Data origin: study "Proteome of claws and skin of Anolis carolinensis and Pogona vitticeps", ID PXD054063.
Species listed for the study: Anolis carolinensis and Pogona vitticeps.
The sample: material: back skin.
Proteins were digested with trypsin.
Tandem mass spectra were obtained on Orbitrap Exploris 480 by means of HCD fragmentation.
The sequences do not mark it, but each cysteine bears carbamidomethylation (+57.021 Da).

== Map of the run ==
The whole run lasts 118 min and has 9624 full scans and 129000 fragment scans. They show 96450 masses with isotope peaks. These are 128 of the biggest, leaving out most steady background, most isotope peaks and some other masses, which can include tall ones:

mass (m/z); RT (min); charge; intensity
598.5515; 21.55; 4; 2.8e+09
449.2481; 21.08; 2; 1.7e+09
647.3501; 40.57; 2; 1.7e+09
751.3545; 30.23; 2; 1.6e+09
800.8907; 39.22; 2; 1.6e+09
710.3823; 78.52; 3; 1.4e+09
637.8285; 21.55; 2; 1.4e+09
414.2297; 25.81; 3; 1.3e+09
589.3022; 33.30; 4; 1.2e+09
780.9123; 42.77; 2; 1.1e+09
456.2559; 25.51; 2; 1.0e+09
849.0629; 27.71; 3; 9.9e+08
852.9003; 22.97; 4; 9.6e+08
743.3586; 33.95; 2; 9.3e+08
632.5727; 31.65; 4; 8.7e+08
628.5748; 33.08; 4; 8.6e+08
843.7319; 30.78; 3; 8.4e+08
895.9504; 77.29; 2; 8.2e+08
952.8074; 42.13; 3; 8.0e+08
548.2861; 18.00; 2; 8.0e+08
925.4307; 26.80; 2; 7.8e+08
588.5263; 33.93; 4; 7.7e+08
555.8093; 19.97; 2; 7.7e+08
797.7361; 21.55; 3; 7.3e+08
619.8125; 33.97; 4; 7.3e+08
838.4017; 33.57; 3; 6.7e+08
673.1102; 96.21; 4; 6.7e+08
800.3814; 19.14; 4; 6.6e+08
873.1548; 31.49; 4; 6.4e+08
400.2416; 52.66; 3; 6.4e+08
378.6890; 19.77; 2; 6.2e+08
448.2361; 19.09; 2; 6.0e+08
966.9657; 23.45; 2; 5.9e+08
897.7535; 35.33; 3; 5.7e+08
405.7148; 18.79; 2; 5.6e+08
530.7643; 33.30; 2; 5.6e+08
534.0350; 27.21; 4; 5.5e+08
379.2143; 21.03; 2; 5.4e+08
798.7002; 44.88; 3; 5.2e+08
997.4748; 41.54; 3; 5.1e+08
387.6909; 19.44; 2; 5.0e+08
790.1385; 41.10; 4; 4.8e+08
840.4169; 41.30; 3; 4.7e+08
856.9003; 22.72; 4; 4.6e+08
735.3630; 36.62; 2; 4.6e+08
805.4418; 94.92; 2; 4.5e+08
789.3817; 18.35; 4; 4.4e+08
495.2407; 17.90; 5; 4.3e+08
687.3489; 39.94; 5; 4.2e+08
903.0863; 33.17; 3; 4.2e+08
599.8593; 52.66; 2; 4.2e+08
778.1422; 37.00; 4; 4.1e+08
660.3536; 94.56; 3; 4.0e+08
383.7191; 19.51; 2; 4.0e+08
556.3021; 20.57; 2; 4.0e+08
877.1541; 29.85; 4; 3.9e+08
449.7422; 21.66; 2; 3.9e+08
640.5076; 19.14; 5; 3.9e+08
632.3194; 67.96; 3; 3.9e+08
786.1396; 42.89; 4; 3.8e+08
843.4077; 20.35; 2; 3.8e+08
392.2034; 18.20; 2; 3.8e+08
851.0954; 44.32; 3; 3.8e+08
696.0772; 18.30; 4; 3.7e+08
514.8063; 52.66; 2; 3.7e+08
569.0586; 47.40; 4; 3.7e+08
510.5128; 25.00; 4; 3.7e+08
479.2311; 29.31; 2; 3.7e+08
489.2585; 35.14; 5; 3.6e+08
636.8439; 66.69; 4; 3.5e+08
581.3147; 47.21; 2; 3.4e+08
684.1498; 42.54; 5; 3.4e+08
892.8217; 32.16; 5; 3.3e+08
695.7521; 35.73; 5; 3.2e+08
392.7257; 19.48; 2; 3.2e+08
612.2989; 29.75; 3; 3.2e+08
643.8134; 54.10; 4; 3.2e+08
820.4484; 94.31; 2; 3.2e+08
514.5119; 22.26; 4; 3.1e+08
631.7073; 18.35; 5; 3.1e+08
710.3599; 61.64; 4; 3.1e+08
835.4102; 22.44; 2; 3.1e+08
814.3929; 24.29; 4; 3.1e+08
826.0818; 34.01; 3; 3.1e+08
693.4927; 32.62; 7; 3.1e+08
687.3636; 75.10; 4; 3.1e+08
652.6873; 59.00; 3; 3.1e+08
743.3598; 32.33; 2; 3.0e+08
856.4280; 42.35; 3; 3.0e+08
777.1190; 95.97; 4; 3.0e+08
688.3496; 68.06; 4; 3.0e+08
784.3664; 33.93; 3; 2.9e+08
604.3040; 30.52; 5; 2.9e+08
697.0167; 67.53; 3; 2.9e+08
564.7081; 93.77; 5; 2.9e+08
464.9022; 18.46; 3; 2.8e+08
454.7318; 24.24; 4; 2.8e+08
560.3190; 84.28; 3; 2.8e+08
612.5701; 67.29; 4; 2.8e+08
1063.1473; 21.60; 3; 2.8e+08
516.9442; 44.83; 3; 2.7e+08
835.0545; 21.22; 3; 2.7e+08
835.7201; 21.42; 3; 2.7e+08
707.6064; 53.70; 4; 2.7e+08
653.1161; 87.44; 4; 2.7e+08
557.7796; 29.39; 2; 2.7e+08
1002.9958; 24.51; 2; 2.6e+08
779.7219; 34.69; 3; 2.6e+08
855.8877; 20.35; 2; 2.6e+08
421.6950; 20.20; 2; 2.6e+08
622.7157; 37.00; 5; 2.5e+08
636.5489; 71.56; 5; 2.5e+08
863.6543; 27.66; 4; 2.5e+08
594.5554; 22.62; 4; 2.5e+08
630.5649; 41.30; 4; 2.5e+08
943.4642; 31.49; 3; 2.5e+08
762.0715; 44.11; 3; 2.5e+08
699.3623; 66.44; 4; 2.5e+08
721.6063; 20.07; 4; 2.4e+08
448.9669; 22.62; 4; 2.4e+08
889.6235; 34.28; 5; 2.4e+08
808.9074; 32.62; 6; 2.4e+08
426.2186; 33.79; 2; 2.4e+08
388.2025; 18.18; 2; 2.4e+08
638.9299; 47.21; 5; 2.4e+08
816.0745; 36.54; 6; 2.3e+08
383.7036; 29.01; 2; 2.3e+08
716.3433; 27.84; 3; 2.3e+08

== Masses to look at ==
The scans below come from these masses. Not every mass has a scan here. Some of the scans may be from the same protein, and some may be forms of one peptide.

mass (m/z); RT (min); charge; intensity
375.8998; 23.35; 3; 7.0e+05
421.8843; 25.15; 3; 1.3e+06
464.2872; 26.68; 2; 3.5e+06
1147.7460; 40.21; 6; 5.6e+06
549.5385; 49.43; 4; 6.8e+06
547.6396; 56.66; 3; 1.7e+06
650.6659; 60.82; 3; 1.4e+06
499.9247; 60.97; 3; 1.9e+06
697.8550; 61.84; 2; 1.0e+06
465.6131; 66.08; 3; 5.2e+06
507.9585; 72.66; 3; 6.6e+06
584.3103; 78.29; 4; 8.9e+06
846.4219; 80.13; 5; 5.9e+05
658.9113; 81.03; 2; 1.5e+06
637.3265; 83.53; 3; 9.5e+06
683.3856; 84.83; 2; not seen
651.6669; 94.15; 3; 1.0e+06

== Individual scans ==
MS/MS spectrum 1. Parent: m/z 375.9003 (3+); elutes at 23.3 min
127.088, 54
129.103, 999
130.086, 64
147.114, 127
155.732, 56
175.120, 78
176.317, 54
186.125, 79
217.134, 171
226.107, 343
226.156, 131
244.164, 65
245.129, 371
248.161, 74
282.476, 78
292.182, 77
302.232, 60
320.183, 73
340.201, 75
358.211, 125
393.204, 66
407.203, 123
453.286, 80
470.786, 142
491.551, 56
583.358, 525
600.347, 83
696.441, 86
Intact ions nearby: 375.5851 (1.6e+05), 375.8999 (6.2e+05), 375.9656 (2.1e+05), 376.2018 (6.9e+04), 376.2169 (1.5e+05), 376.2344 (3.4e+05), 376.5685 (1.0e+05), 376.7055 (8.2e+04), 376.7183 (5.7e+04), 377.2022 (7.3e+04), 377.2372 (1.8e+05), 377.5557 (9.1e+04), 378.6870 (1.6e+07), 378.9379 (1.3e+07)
Assignment: GKPFIPKNPK (99%)
From: Tropomodulin-4 (TMOD4, A0ABM5F3J0)
Explained peaks: 129.103 [y1-H2O+], 130.086 [y1-NH3+], 147.114 [y1+], 186.125 [b2+], 226.156 [y2-H2O+], 244.164 [y2+], 292.182 [y5++], 340.201 [y3-H2O+], 358.211 [y3+], 453.286 [int(IPKN)], 470.786 [y8++], 583.358 [y5+], 696.441 [y6+]

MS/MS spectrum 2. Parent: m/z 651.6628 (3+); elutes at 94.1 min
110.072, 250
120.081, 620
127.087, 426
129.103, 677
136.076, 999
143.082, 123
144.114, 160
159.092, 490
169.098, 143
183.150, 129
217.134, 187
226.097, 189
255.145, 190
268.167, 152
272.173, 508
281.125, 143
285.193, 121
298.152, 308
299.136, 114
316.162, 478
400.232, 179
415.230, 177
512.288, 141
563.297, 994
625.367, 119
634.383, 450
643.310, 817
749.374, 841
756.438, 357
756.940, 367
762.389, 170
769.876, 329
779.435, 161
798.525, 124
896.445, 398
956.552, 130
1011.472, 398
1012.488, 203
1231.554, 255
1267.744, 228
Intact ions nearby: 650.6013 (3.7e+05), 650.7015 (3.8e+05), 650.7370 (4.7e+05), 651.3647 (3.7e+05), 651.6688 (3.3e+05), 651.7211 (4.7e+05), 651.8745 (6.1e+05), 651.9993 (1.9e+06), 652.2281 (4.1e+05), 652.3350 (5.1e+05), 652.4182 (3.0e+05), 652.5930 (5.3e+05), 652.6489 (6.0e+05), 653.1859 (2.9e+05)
Assignment: GSK(carb)VPPLGYDFWYQPR (70%) or (carb)-GSKVPPLGYDFWYQPR (20%)
From: Methanethiol oxidase (LOC110081523, A0A6J0TZM2)
Explained peaks (best match): 120.081 [Imm-F], 136.076 [Imm-Y], 159.092 [Imm-W], 255.145 [y2-NH3+], 268.167 [int(PLG)], 272.173 [y2+], 298.152 [b3-H2O+], 299.136 [b3-NH3+], 316.162 [b3+], 400.232 [y3+], 415.230 [b4+], 512.288 [b5+], 563.297 [y4+], 643.310 [int(PPLGYD)], 749.374 [y5+], 769.876 [y12++], 779.435 [b8+], 896.445 [y6+], 1011.472 [y7+], 1231.554 [y9+]

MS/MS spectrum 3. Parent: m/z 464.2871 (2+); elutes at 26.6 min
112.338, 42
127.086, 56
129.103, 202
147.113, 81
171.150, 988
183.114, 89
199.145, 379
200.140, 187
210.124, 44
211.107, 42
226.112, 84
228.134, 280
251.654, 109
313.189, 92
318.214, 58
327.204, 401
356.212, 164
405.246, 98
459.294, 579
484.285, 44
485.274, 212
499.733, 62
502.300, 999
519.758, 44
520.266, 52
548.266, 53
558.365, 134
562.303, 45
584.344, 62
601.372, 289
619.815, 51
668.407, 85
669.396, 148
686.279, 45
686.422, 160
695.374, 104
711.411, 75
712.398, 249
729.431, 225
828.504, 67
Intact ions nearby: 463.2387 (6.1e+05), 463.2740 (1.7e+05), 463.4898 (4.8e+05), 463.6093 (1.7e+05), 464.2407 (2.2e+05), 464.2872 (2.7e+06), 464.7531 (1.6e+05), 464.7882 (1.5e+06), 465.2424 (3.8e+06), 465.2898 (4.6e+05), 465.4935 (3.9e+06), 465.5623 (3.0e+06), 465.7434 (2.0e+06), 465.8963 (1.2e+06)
Assignment: VVQVPSK(carb)K (90%)
From: Methanethiol oxidase (LOC110081523, A0A6J0TZM2)
Explained peaks: 129.103 [y1-H2O+], 147.113 [y1+], 171.150 [a2+], 199.145 [b2+], 200.140 [int(VQ-CO)], 228.134 [int(VQ)], 251.654 [y4++], 318.214 [y2+], 327.204 [b3+], 356.212 [y6-H2O++], 405.246 [y3+], 484.285 [y4-H2O+], 485.274 [y4-NH3+], 502.300 [y4+], 584.344 [y5-NH3+], 601.372 [y5+], 711.411 [y6-H2O+], 712.398 [y6-NH3+], 729.431 [y6+], 828.504 [y7+]

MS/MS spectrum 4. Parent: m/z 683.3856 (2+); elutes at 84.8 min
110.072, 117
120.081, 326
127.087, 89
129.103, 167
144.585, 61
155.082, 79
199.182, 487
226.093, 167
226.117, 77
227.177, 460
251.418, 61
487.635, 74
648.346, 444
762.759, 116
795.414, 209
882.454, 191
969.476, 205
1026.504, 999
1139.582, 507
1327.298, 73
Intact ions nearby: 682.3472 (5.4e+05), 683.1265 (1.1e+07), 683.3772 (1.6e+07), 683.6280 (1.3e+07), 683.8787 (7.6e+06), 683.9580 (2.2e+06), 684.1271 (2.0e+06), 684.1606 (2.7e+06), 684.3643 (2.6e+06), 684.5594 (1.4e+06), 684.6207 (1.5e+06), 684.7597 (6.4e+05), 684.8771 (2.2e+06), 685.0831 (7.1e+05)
Assignment: ILIGSSFPTFAGR (99%)
From: Protein-arginine deiminase (LOC110073103, A0ABM5EK89)
Explained peaks: 120.081 [Imm-F], 199.182 [a2+], 227.177 [b2+], 648.346 [y6+], 795.414 [y7+], 882.454 [y8+], 969.476 [y9+], 1026.504 [y10+], 1139.582 [y11+]

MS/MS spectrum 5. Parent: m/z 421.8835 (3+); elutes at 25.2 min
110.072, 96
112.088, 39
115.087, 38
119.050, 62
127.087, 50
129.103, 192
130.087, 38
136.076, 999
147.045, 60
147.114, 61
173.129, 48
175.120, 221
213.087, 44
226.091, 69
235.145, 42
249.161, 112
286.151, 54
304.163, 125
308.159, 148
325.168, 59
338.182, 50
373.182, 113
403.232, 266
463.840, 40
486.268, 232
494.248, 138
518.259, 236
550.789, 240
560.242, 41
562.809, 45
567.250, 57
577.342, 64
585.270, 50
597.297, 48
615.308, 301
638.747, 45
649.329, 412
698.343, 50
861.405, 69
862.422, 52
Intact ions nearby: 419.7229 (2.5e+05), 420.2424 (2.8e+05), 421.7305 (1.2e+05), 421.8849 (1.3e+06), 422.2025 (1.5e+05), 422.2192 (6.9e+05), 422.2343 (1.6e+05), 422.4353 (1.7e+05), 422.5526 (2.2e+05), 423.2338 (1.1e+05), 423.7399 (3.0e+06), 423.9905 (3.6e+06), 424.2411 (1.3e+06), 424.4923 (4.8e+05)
Assignment: YLRTDPDVER (99%)
From: Microsomal glutathione S-transferase 1 (MGST1, A0A6J0UY22)
Explained peaks: 112.088 [Imm-R-NH3], 136.076 [Imm-Y], 175.120 [y1+], 213.087 [int(DP)], 249.161 [a2+], 286.151 [y2-H2O+], 304.163 [y2+], 308.159 [y5++], 325.168 [b5++], 373.182 [int(RTD)], 403.232 [y3+], 486.268 [int(LRTD)], 494.248 [y8++], 518.259 [y4+], 550.789 [y9++], 597.297 [y5-H2O+], 615.308 [y5+], 649.329 [b5+], 861.405 [b7+]

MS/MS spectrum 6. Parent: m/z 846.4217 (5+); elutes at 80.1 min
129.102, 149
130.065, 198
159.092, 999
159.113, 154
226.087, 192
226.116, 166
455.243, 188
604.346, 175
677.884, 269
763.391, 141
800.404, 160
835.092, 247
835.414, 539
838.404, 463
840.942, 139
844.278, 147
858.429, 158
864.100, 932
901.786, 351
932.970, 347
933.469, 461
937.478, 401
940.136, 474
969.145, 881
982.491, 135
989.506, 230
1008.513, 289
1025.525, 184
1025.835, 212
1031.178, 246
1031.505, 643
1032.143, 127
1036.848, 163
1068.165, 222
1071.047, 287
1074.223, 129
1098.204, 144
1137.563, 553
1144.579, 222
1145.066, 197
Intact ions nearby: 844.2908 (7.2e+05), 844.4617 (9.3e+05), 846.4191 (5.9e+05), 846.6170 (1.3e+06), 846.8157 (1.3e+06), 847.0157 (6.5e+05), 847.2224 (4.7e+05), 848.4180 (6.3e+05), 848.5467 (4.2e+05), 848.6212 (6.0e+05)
Assignment: SVTIHDQGVAEWSDLSSQFYLHEEDLGKNRAEVSQPR (90%)
From: E1 ubiquitin-activating enzyme (UBA1, A0A6J0U4P9)
Explained peaks: 159.092 [Imm-W], 159.113 [a2+], 677.884 [y12++], 763.391 [y19+++], 835.092 [y21+++], 838.404 [b8+], 864.100 [y22+++], 901.786 [y23+++], 932.970 [y16++], 933.469 [y16++ isotope], 937.478 [b9+], 940.136 [y24+++], 969.145 [y25+++], 989.506 [y17++], 1008.513 [b10+], 1031.178 [y26+++], 1031.505 [y26+++ isotope], 1071.047 [y18++], 1137.563 [b11+], 1144.579 [y19++]

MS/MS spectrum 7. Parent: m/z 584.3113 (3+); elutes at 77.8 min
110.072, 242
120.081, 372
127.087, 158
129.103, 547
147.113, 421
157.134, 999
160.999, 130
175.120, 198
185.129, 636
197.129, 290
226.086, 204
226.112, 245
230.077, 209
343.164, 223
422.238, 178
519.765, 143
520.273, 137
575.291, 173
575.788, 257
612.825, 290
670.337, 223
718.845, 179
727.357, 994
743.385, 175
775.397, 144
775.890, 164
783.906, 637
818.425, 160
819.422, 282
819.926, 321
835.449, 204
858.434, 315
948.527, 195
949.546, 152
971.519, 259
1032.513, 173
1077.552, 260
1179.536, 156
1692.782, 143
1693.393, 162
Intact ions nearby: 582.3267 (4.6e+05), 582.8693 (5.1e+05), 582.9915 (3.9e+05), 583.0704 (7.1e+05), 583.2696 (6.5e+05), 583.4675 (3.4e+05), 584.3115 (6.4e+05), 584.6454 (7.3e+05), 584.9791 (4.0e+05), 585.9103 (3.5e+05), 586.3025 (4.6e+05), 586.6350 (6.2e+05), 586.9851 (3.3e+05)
Assignment: LAINDFELARADFQK (99%)
From: peptidylprolyl isomerase (FKBP4, A0ABM5GHG7)
Explained peaks: 120.081 [Imm-F], 129.103 [y1-H2O+], 147.113 [y1+], 157.134 [a2+], 185.129 [b2+], 230.077 [int(ND)], 343.164 [int(IND)], 422.238 [y3+], 612.825 [y10++], 670.337 [y11++], 718.845 [y12-NH3++], 727.357 [y12++], 775.397 [y13-NH3++], 783.906 [y13++], 818.425 [y7-NH3+], 819.422 [y14++], 819.926 [y14++ isotope], 835.449 [y7+], 948.527 [y8+]

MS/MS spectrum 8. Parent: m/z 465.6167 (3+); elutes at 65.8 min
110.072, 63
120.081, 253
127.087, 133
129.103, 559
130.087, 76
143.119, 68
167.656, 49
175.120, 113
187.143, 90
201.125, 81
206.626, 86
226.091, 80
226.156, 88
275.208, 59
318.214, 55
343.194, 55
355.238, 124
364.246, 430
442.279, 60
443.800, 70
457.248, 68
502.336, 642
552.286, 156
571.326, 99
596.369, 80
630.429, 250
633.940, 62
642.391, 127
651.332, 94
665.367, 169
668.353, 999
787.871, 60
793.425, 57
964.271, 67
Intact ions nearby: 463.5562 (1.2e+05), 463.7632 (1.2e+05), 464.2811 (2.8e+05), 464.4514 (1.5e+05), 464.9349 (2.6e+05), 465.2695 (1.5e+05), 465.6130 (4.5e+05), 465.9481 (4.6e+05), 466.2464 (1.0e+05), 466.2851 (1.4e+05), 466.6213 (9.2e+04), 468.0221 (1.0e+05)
Assignment: RWPLDPKTILR (99%)
From: Protein-arginine deiminase (LOC110073103, A0ABM5EK89)
Explained peaks: 175.120 [y1+], 226.156 [int(PK)], 355.238 [y6-H2O++], 364.246 [y6++], 502.336 [y4+], 630.429 [y5+], 651.332 [b5-NH3+], 668.353 [b5+]

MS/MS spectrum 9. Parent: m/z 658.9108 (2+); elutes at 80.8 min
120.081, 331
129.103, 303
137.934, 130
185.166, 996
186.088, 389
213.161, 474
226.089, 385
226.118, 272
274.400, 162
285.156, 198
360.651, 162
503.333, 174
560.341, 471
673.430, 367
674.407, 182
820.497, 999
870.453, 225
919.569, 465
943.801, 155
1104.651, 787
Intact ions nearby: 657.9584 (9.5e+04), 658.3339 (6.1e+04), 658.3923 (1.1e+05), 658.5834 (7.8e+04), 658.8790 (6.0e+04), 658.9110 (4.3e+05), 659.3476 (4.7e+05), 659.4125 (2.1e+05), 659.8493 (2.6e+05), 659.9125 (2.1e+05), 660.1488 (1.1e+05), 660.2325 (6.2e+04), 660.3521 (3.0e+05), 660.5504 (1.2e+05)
Assignment: LVGQVFLGGSIVK (90%)
From: Methanethiol oxidase (LOC110081523, A0A6J0TZM2)
Explained peaks: 120.081 [Imm-F], 129.103 [y1-H2O+], 185.166 [a2+], 186.088 [int(GQ)], 213.161 [b2+], 285.156 [int(VGQ)], 560.341 [y6+], 673.430 [y7+], 820.497 [y8+], 919.569 [y9+], 1104.651 [y11+]

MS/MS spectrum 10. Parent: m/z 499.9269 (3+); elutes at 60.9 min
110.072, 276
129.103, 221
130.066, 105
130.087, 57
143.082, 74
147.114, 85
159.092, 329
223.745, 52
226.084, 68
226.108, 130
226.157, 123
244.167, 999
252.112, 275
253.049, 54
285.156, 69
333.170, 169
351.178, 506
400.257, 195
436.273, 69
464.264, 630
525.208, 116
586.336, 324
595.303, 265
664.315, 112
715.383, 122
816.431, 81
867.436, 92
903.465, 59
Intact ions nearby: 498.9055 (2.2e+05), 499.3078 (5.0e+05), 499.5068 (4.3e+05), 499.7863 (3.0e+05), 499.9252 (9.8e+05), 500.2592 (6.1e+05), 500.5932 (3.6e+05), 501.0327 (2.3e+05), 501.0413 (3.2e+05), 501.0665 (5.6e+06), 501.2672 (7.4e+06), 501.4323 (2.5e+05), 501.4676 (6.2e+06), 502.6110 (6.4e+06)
Assignment: HNVLMSTEWGVPK (99%)
From: Methanethiol oxidase (LOC110081523, A0A6J0TZM2)
Explained peaks: 110.072 [Imm-H], 129.103 [y1-H2O+], 130.087 [y1-NH3+], 147.114 [y1+], 159.092 [Imm-W], 226.157 [y2-H2O+], 244.167 [y2+], 252.112 [b2+], 285.156 [y5-NH3++], 333.170 [b3-H2O+], 351.178 [b3+], 400.257 [y4+], 464.264 [b4+], 586.336 [y5+], 595.303 [b5+], 715.383 [y6+], 816.431 [y7+], 903.465 [y8+]

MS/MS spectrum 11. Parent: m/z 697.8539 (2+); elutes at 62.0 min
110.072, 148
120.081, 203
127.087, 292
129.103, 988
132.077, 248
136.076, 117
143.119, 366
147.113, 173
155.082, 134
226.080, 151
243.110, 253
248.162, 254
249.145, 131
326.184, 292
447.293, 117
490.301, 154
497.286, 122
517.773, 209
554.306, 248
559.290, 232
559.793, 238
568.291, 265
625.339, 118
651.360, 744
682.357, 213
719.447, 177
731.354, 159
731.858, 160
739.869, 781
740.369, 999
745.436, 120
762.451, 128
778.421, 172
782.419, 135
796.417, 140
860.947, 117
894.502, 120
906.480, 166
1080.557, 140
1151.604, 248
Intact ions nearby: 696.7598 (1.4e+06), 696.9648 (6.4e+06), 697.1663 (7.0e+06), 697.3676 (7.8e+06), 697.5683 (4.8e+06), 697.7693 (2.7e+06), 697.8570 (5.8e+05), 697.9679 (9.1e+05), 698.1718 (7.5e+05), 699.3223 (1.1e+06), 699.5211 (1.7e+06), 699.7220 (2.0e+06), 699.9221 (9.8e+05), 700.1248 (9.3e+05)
Assignment: NQADASEVLAFTK isolated at M+1 (80%)
From: E1 ubiquitin-activating enzyme (UBA1, A0A6J0U4P9), if the peptide is right
Explained peaks: 120.081 [Imm-F], 129.103 [y1-H2O+], 147.113 [y1+], 226.080 [b2-NH3+], 243.110 [b2+], 248.162 [y2+], 894.502 [y8+], 1080.557 [y10+], 1151.604 [y11+]

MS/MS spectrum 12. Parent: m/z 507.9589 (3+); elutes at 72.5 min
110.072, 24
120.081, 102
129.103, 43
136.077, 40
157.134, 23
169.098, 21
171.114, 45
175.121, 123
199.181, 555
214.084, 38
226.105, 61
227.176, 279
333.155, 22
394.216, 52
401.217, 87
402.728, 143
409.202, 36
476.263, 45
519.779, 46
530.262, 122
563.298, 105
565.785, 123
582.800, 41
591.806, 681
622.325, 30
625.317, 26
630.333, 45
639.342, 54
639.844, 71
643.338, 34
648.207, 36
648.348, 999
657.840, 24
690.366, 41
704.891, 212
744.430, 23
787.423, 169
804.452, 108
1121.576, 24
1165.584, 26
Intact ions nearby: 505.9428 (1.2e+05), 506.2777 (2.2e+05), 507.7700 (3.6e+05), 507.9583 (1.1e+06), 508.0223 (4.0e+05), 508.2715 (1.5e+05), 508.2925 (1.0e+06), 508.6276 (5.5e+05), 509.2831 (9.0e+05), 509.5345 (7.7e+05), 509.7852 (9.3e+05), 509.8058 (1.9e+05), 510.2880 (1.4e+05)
Assignment: ILIGSSFPTFAGRR (99%)
From: Protein-arginine deiminase (LOC110073103, A0ABM5EK89)
Explained peaks: 120.081 [Imm-F], 171.114 [int(IG)], 175.121 [y1+], 199.181 [a2+], 227.176 [b2+], 394.216 [y7-NH3++], 402.728 [y7++], 476.263 [y8++], 519.779 [y9++], 563.298 [y10++], 582.800 [y11-H2O++], 591.806 [y11++], 639.342 [y12-H2O++], 639.844 [y12-H2O++ isotope], 648.348 [y12++], 690.366 [y6-NH3+], 704.891 [y13++], 787.423 [y7-NH3+], 804.452 [y7+], 1165.584 [y11-NH3+]

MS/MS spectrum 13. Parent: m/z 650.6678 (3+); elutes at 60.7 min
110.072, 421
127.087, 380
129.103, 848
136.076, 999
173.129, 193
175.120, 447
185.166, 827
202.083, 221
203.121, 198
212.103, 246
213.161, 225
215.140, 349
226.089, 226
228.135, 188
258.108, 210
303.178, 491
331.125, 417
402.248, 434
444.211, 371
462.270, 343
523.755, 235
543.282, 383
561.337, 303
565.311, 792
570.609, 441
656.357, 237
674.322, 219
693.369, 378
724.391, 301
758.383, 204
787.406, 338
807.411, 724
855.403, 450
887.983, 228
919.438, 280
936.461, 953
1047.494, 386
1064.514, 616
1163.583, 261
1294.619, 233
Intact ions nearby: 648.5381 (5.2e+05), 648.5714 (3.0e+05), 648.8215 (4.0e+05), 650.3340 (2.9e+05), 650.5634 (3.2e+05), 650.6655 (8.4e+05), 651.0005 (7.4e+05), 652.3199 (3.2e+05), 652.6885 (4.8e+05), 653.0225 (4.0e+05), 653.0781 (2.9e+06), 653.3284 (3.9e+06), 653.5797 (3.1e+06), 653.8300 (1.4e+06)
Assignment: VLSNEIMVQENQYVQR (99%)
From: Protein-arginine deiminase (LOC110073103, A0ABM5EK89)
Explained peaks: 136.076 [Imm-Y], 175.120 [y1+], 185.166 [a2+], 202.083 [int(SN)], 213.161 [b2+], 228.135 [int(VQ)], 258.108 [int(QE)], 303.178 [y2+], 331.125 [int(SNE)], 402.248 [y3+], 444.211 [int(LSNE)], 523.755 [y8-H2O++], 543.282 [b5+], 565.311 [y4+], 656.357 [b6+], 693.369 [y5+], 787.406 [b7+], 807.411 [y6+], 919.438 [y7-NH3+], 936.461 [y7+], 1047.494 [y8-NH3+], 1064.514 [y8+], 1163.583 [y9+], 1294.619 [y10+]

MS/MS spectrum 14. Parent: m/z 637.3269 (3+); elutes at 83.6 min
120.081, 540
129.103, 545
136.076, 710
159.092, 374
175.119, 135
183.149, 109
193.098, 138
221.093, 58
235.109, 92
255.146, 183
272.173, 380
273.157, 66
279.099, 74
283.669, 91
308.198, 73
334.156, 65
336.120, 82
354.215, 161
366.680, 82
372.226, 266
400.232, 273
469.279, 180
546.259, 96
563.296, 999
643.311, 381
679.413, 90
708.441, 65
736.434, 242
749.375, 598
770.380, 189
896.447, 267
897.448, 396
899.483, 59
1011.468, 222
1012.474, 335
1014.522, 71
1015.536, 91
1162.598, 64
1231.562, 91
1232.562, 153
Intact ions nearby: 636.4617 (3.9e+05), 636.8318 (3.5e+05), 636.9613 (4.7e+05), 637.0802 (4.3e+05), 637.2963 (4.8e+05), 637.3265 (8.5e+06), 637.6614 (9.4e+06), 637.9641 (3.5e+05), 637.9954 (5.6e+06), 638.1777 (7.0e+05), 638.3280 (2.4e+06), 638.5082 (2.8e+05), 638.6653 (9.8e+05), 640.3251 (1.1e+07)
Assignment: GSKVPPLGYDFWYQPR (99%)
From: Methanethiol oxidase (LOC110081523, A0A6J0TZM2)
Explained peaks: 120.081 [Imm-F], 136.076 [Imm-Y], 159.092 [Imm-W], 175.119 [y1+], 193.098 [int(GY-CO)], 221.093 [int(GY)], 255.146 [b3-H2O+], 272.173 [y2+], 273.157 [b3+], 279.099 [int(YD)], 283.669 [b6++], 308.198 [int(PPL)], 334.156 [int(FW)], 336.120 [int(GYD)], 354.215 [b4-H2O+], 366.680 [y5-NH3++], 372.226 [b4+], 400.232 [y3+], 469.279 [b5+], 546.259 [int(PLGYD)], 563.296 [y4+], 643.311 [int(PPLGYD)], 679.413 [b7+], 708.441 [a8+], 736.434 [b8+], 749.375 [y5+], 896.447 [y6+], 1011.468 [y7+], 1014.522 [b10+], 1231.562 [y9+]

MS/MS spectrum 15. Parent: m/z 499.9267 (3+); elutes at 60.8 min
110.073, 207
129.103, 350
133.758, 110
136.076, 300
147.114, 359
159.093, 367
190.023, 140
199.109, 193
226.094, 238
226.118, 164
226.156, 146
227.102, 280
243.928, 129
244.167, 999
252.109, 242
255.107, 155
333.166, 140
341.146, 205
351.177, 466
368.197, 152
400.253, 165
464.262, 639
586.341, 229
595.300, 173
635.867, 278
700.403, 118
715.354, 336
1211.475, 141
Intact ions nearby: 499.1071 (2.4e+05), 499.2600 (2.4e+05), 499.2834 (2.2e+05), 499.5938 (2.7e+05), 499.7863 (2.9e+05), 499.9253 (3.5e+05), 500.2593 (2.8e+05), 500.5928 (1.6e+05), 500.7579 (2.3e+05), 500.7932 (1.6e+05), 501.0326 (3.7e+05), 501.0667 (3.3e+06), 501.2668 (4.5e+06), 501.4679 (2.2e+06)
The same precursor as scan 10 and at about the same time. The peaks in common include that scan's b2+, b3+, b4+, b5+, y1+, y2+, y4+ and y5+.
Assignment: HNVLMSTEWGVPK (99%)
From: Methanethiol oxidase (LOC110081523, A0A6J0TZM2)
Explained peaks: 110.073 [Imm-H], 129.103 [y1-H2O+], 147.114 [y1+], 159.093 [Imm-W], 226.156 [y2-H2O+], 244.167 [y2+], 252.109 [b2+], 333.166 [b3-H2O+], 351.177 [b3+], 400.253 [y4+], 464.262 [b4+], 586.341 [y5+], 595.300 [b5+]

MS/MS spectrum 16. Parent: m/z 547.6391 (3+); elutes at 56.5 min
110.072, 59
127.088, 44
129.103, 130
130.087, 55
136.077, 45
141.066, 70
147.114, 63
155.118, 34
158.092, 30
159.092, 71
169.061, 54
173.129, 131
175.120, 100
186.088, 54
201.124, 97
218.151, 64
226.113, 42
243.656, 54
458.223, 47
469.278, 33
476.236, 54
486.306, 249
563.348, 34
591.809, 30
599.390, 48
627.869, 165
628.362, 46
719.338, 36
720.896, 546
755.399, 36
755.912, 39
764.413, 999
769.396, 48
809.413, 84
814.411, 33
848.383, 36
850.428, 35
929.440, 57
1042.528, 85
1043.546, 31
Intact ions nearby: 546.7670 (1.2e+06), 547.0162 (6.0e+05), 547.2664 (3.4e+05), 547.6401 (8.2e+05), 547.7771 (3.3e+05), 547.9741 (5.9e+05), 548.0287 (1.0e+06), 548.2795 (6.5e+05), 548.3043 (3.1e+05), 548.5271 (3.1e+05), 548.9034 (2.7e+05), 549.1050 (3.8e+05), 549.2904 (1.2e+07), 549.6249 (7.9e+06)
Assignment: LSGEEREQLLPTLR (99%)
From: Pterin-4-alpha-carbinolamine dehydratase (PCBD1, A0ABM5G103)
Explained peaks: 158.092 [y1-NH3+], 173.129 [a2+], 175.120 [y1+], 201.124 [b2+], 243.656 [y4++], 469.278 [y4-NH3+], 486.306 [y4+], 563.348 [y9++], 599.390 [y5+], 627.869 [y10++], 720.896 [y12++], 755.399 [y13-H2O++], 764.413 [y13++], 929.440 [b8+], 1042.528 [b9+]

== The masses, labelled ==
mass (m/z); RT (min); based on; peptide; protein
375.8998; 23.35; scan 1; GKPFIPKNPK; TMOD4
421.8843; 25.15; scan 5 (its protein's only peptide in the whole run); YLRTDPDVER; MGST1 (rests on one peptide)
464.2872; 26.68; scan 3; VVQVPSK(carb)K; Methanethiol oxidase (A0A6J0TZM2)
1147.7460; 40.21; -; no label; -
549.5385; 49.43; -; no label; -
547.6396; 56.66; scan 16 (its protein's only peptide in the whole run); LSGEEREQLLPTLR; PCBD1 (rests on one peptide)
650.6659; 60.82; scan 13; VLSNEIMVQENQYVQR; Protein-arginine deiminase (A0ABM5EK89)
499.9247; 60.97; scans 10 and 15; HNVLMSTEWGVPK; Methanethiol oxidase (A0A6J0TZM2)
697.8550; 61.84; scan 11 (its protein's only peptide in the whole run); NQADASEVLAFTK isolated at M+1 (uncertain); UBA1, if the peptide is right (rests on one peptide)
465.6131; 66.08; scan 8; RWPLDPKTILR; Protein-arginine deiminase (A0ABM5EK89)
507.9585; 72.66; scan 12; ILIGSSFPTFAGRR; Protein-arginine deiminase (A0ABM5EK89)
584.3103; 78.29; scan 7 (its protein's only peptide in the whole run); LAINDFELARADFQK; FKBP4 (rests on one peptide)
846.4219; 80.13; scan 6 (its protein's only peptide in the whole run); SVTIHDQGVAEWSDLSSQFYLHEEDLGKNRAEVSQPR; UBA1 (rests on one peptide)
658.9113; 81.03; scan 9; LVGQVFLGGSIVK; Methanethiol oxidase (A0A6J0TZM2)
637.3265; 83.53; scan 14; GSKVPPLGYDFWYQPR; Methanethiol oxidase (A0A6J0TZM2)
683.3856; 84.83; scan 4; ILIGSSFPTFAGR; Protein-arginine deiminase (A0ABM5EK89)
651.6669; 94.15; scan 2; GSK(carb)VPPLGYDFWYQPR (site uncertain); Methanethiol oxidase (A0A6J0TZM2)

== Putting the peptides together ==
- Scans 2, 3, 9, 10, 14 and 15: 4 peptides of Methanethiol oxidase (LOC110081523, A0A6J0TZM2). These scans cover residues 179-207, 289-296 and 344-356 of its 471 residues.
- Scans 4, 8, 12 and 13: 4 peptides of Protein-arginine deiminase (LOC110073103, A0ABM5EK89). These scans cover residues 68-78, 429-442 and 531-546 of its 665 residues.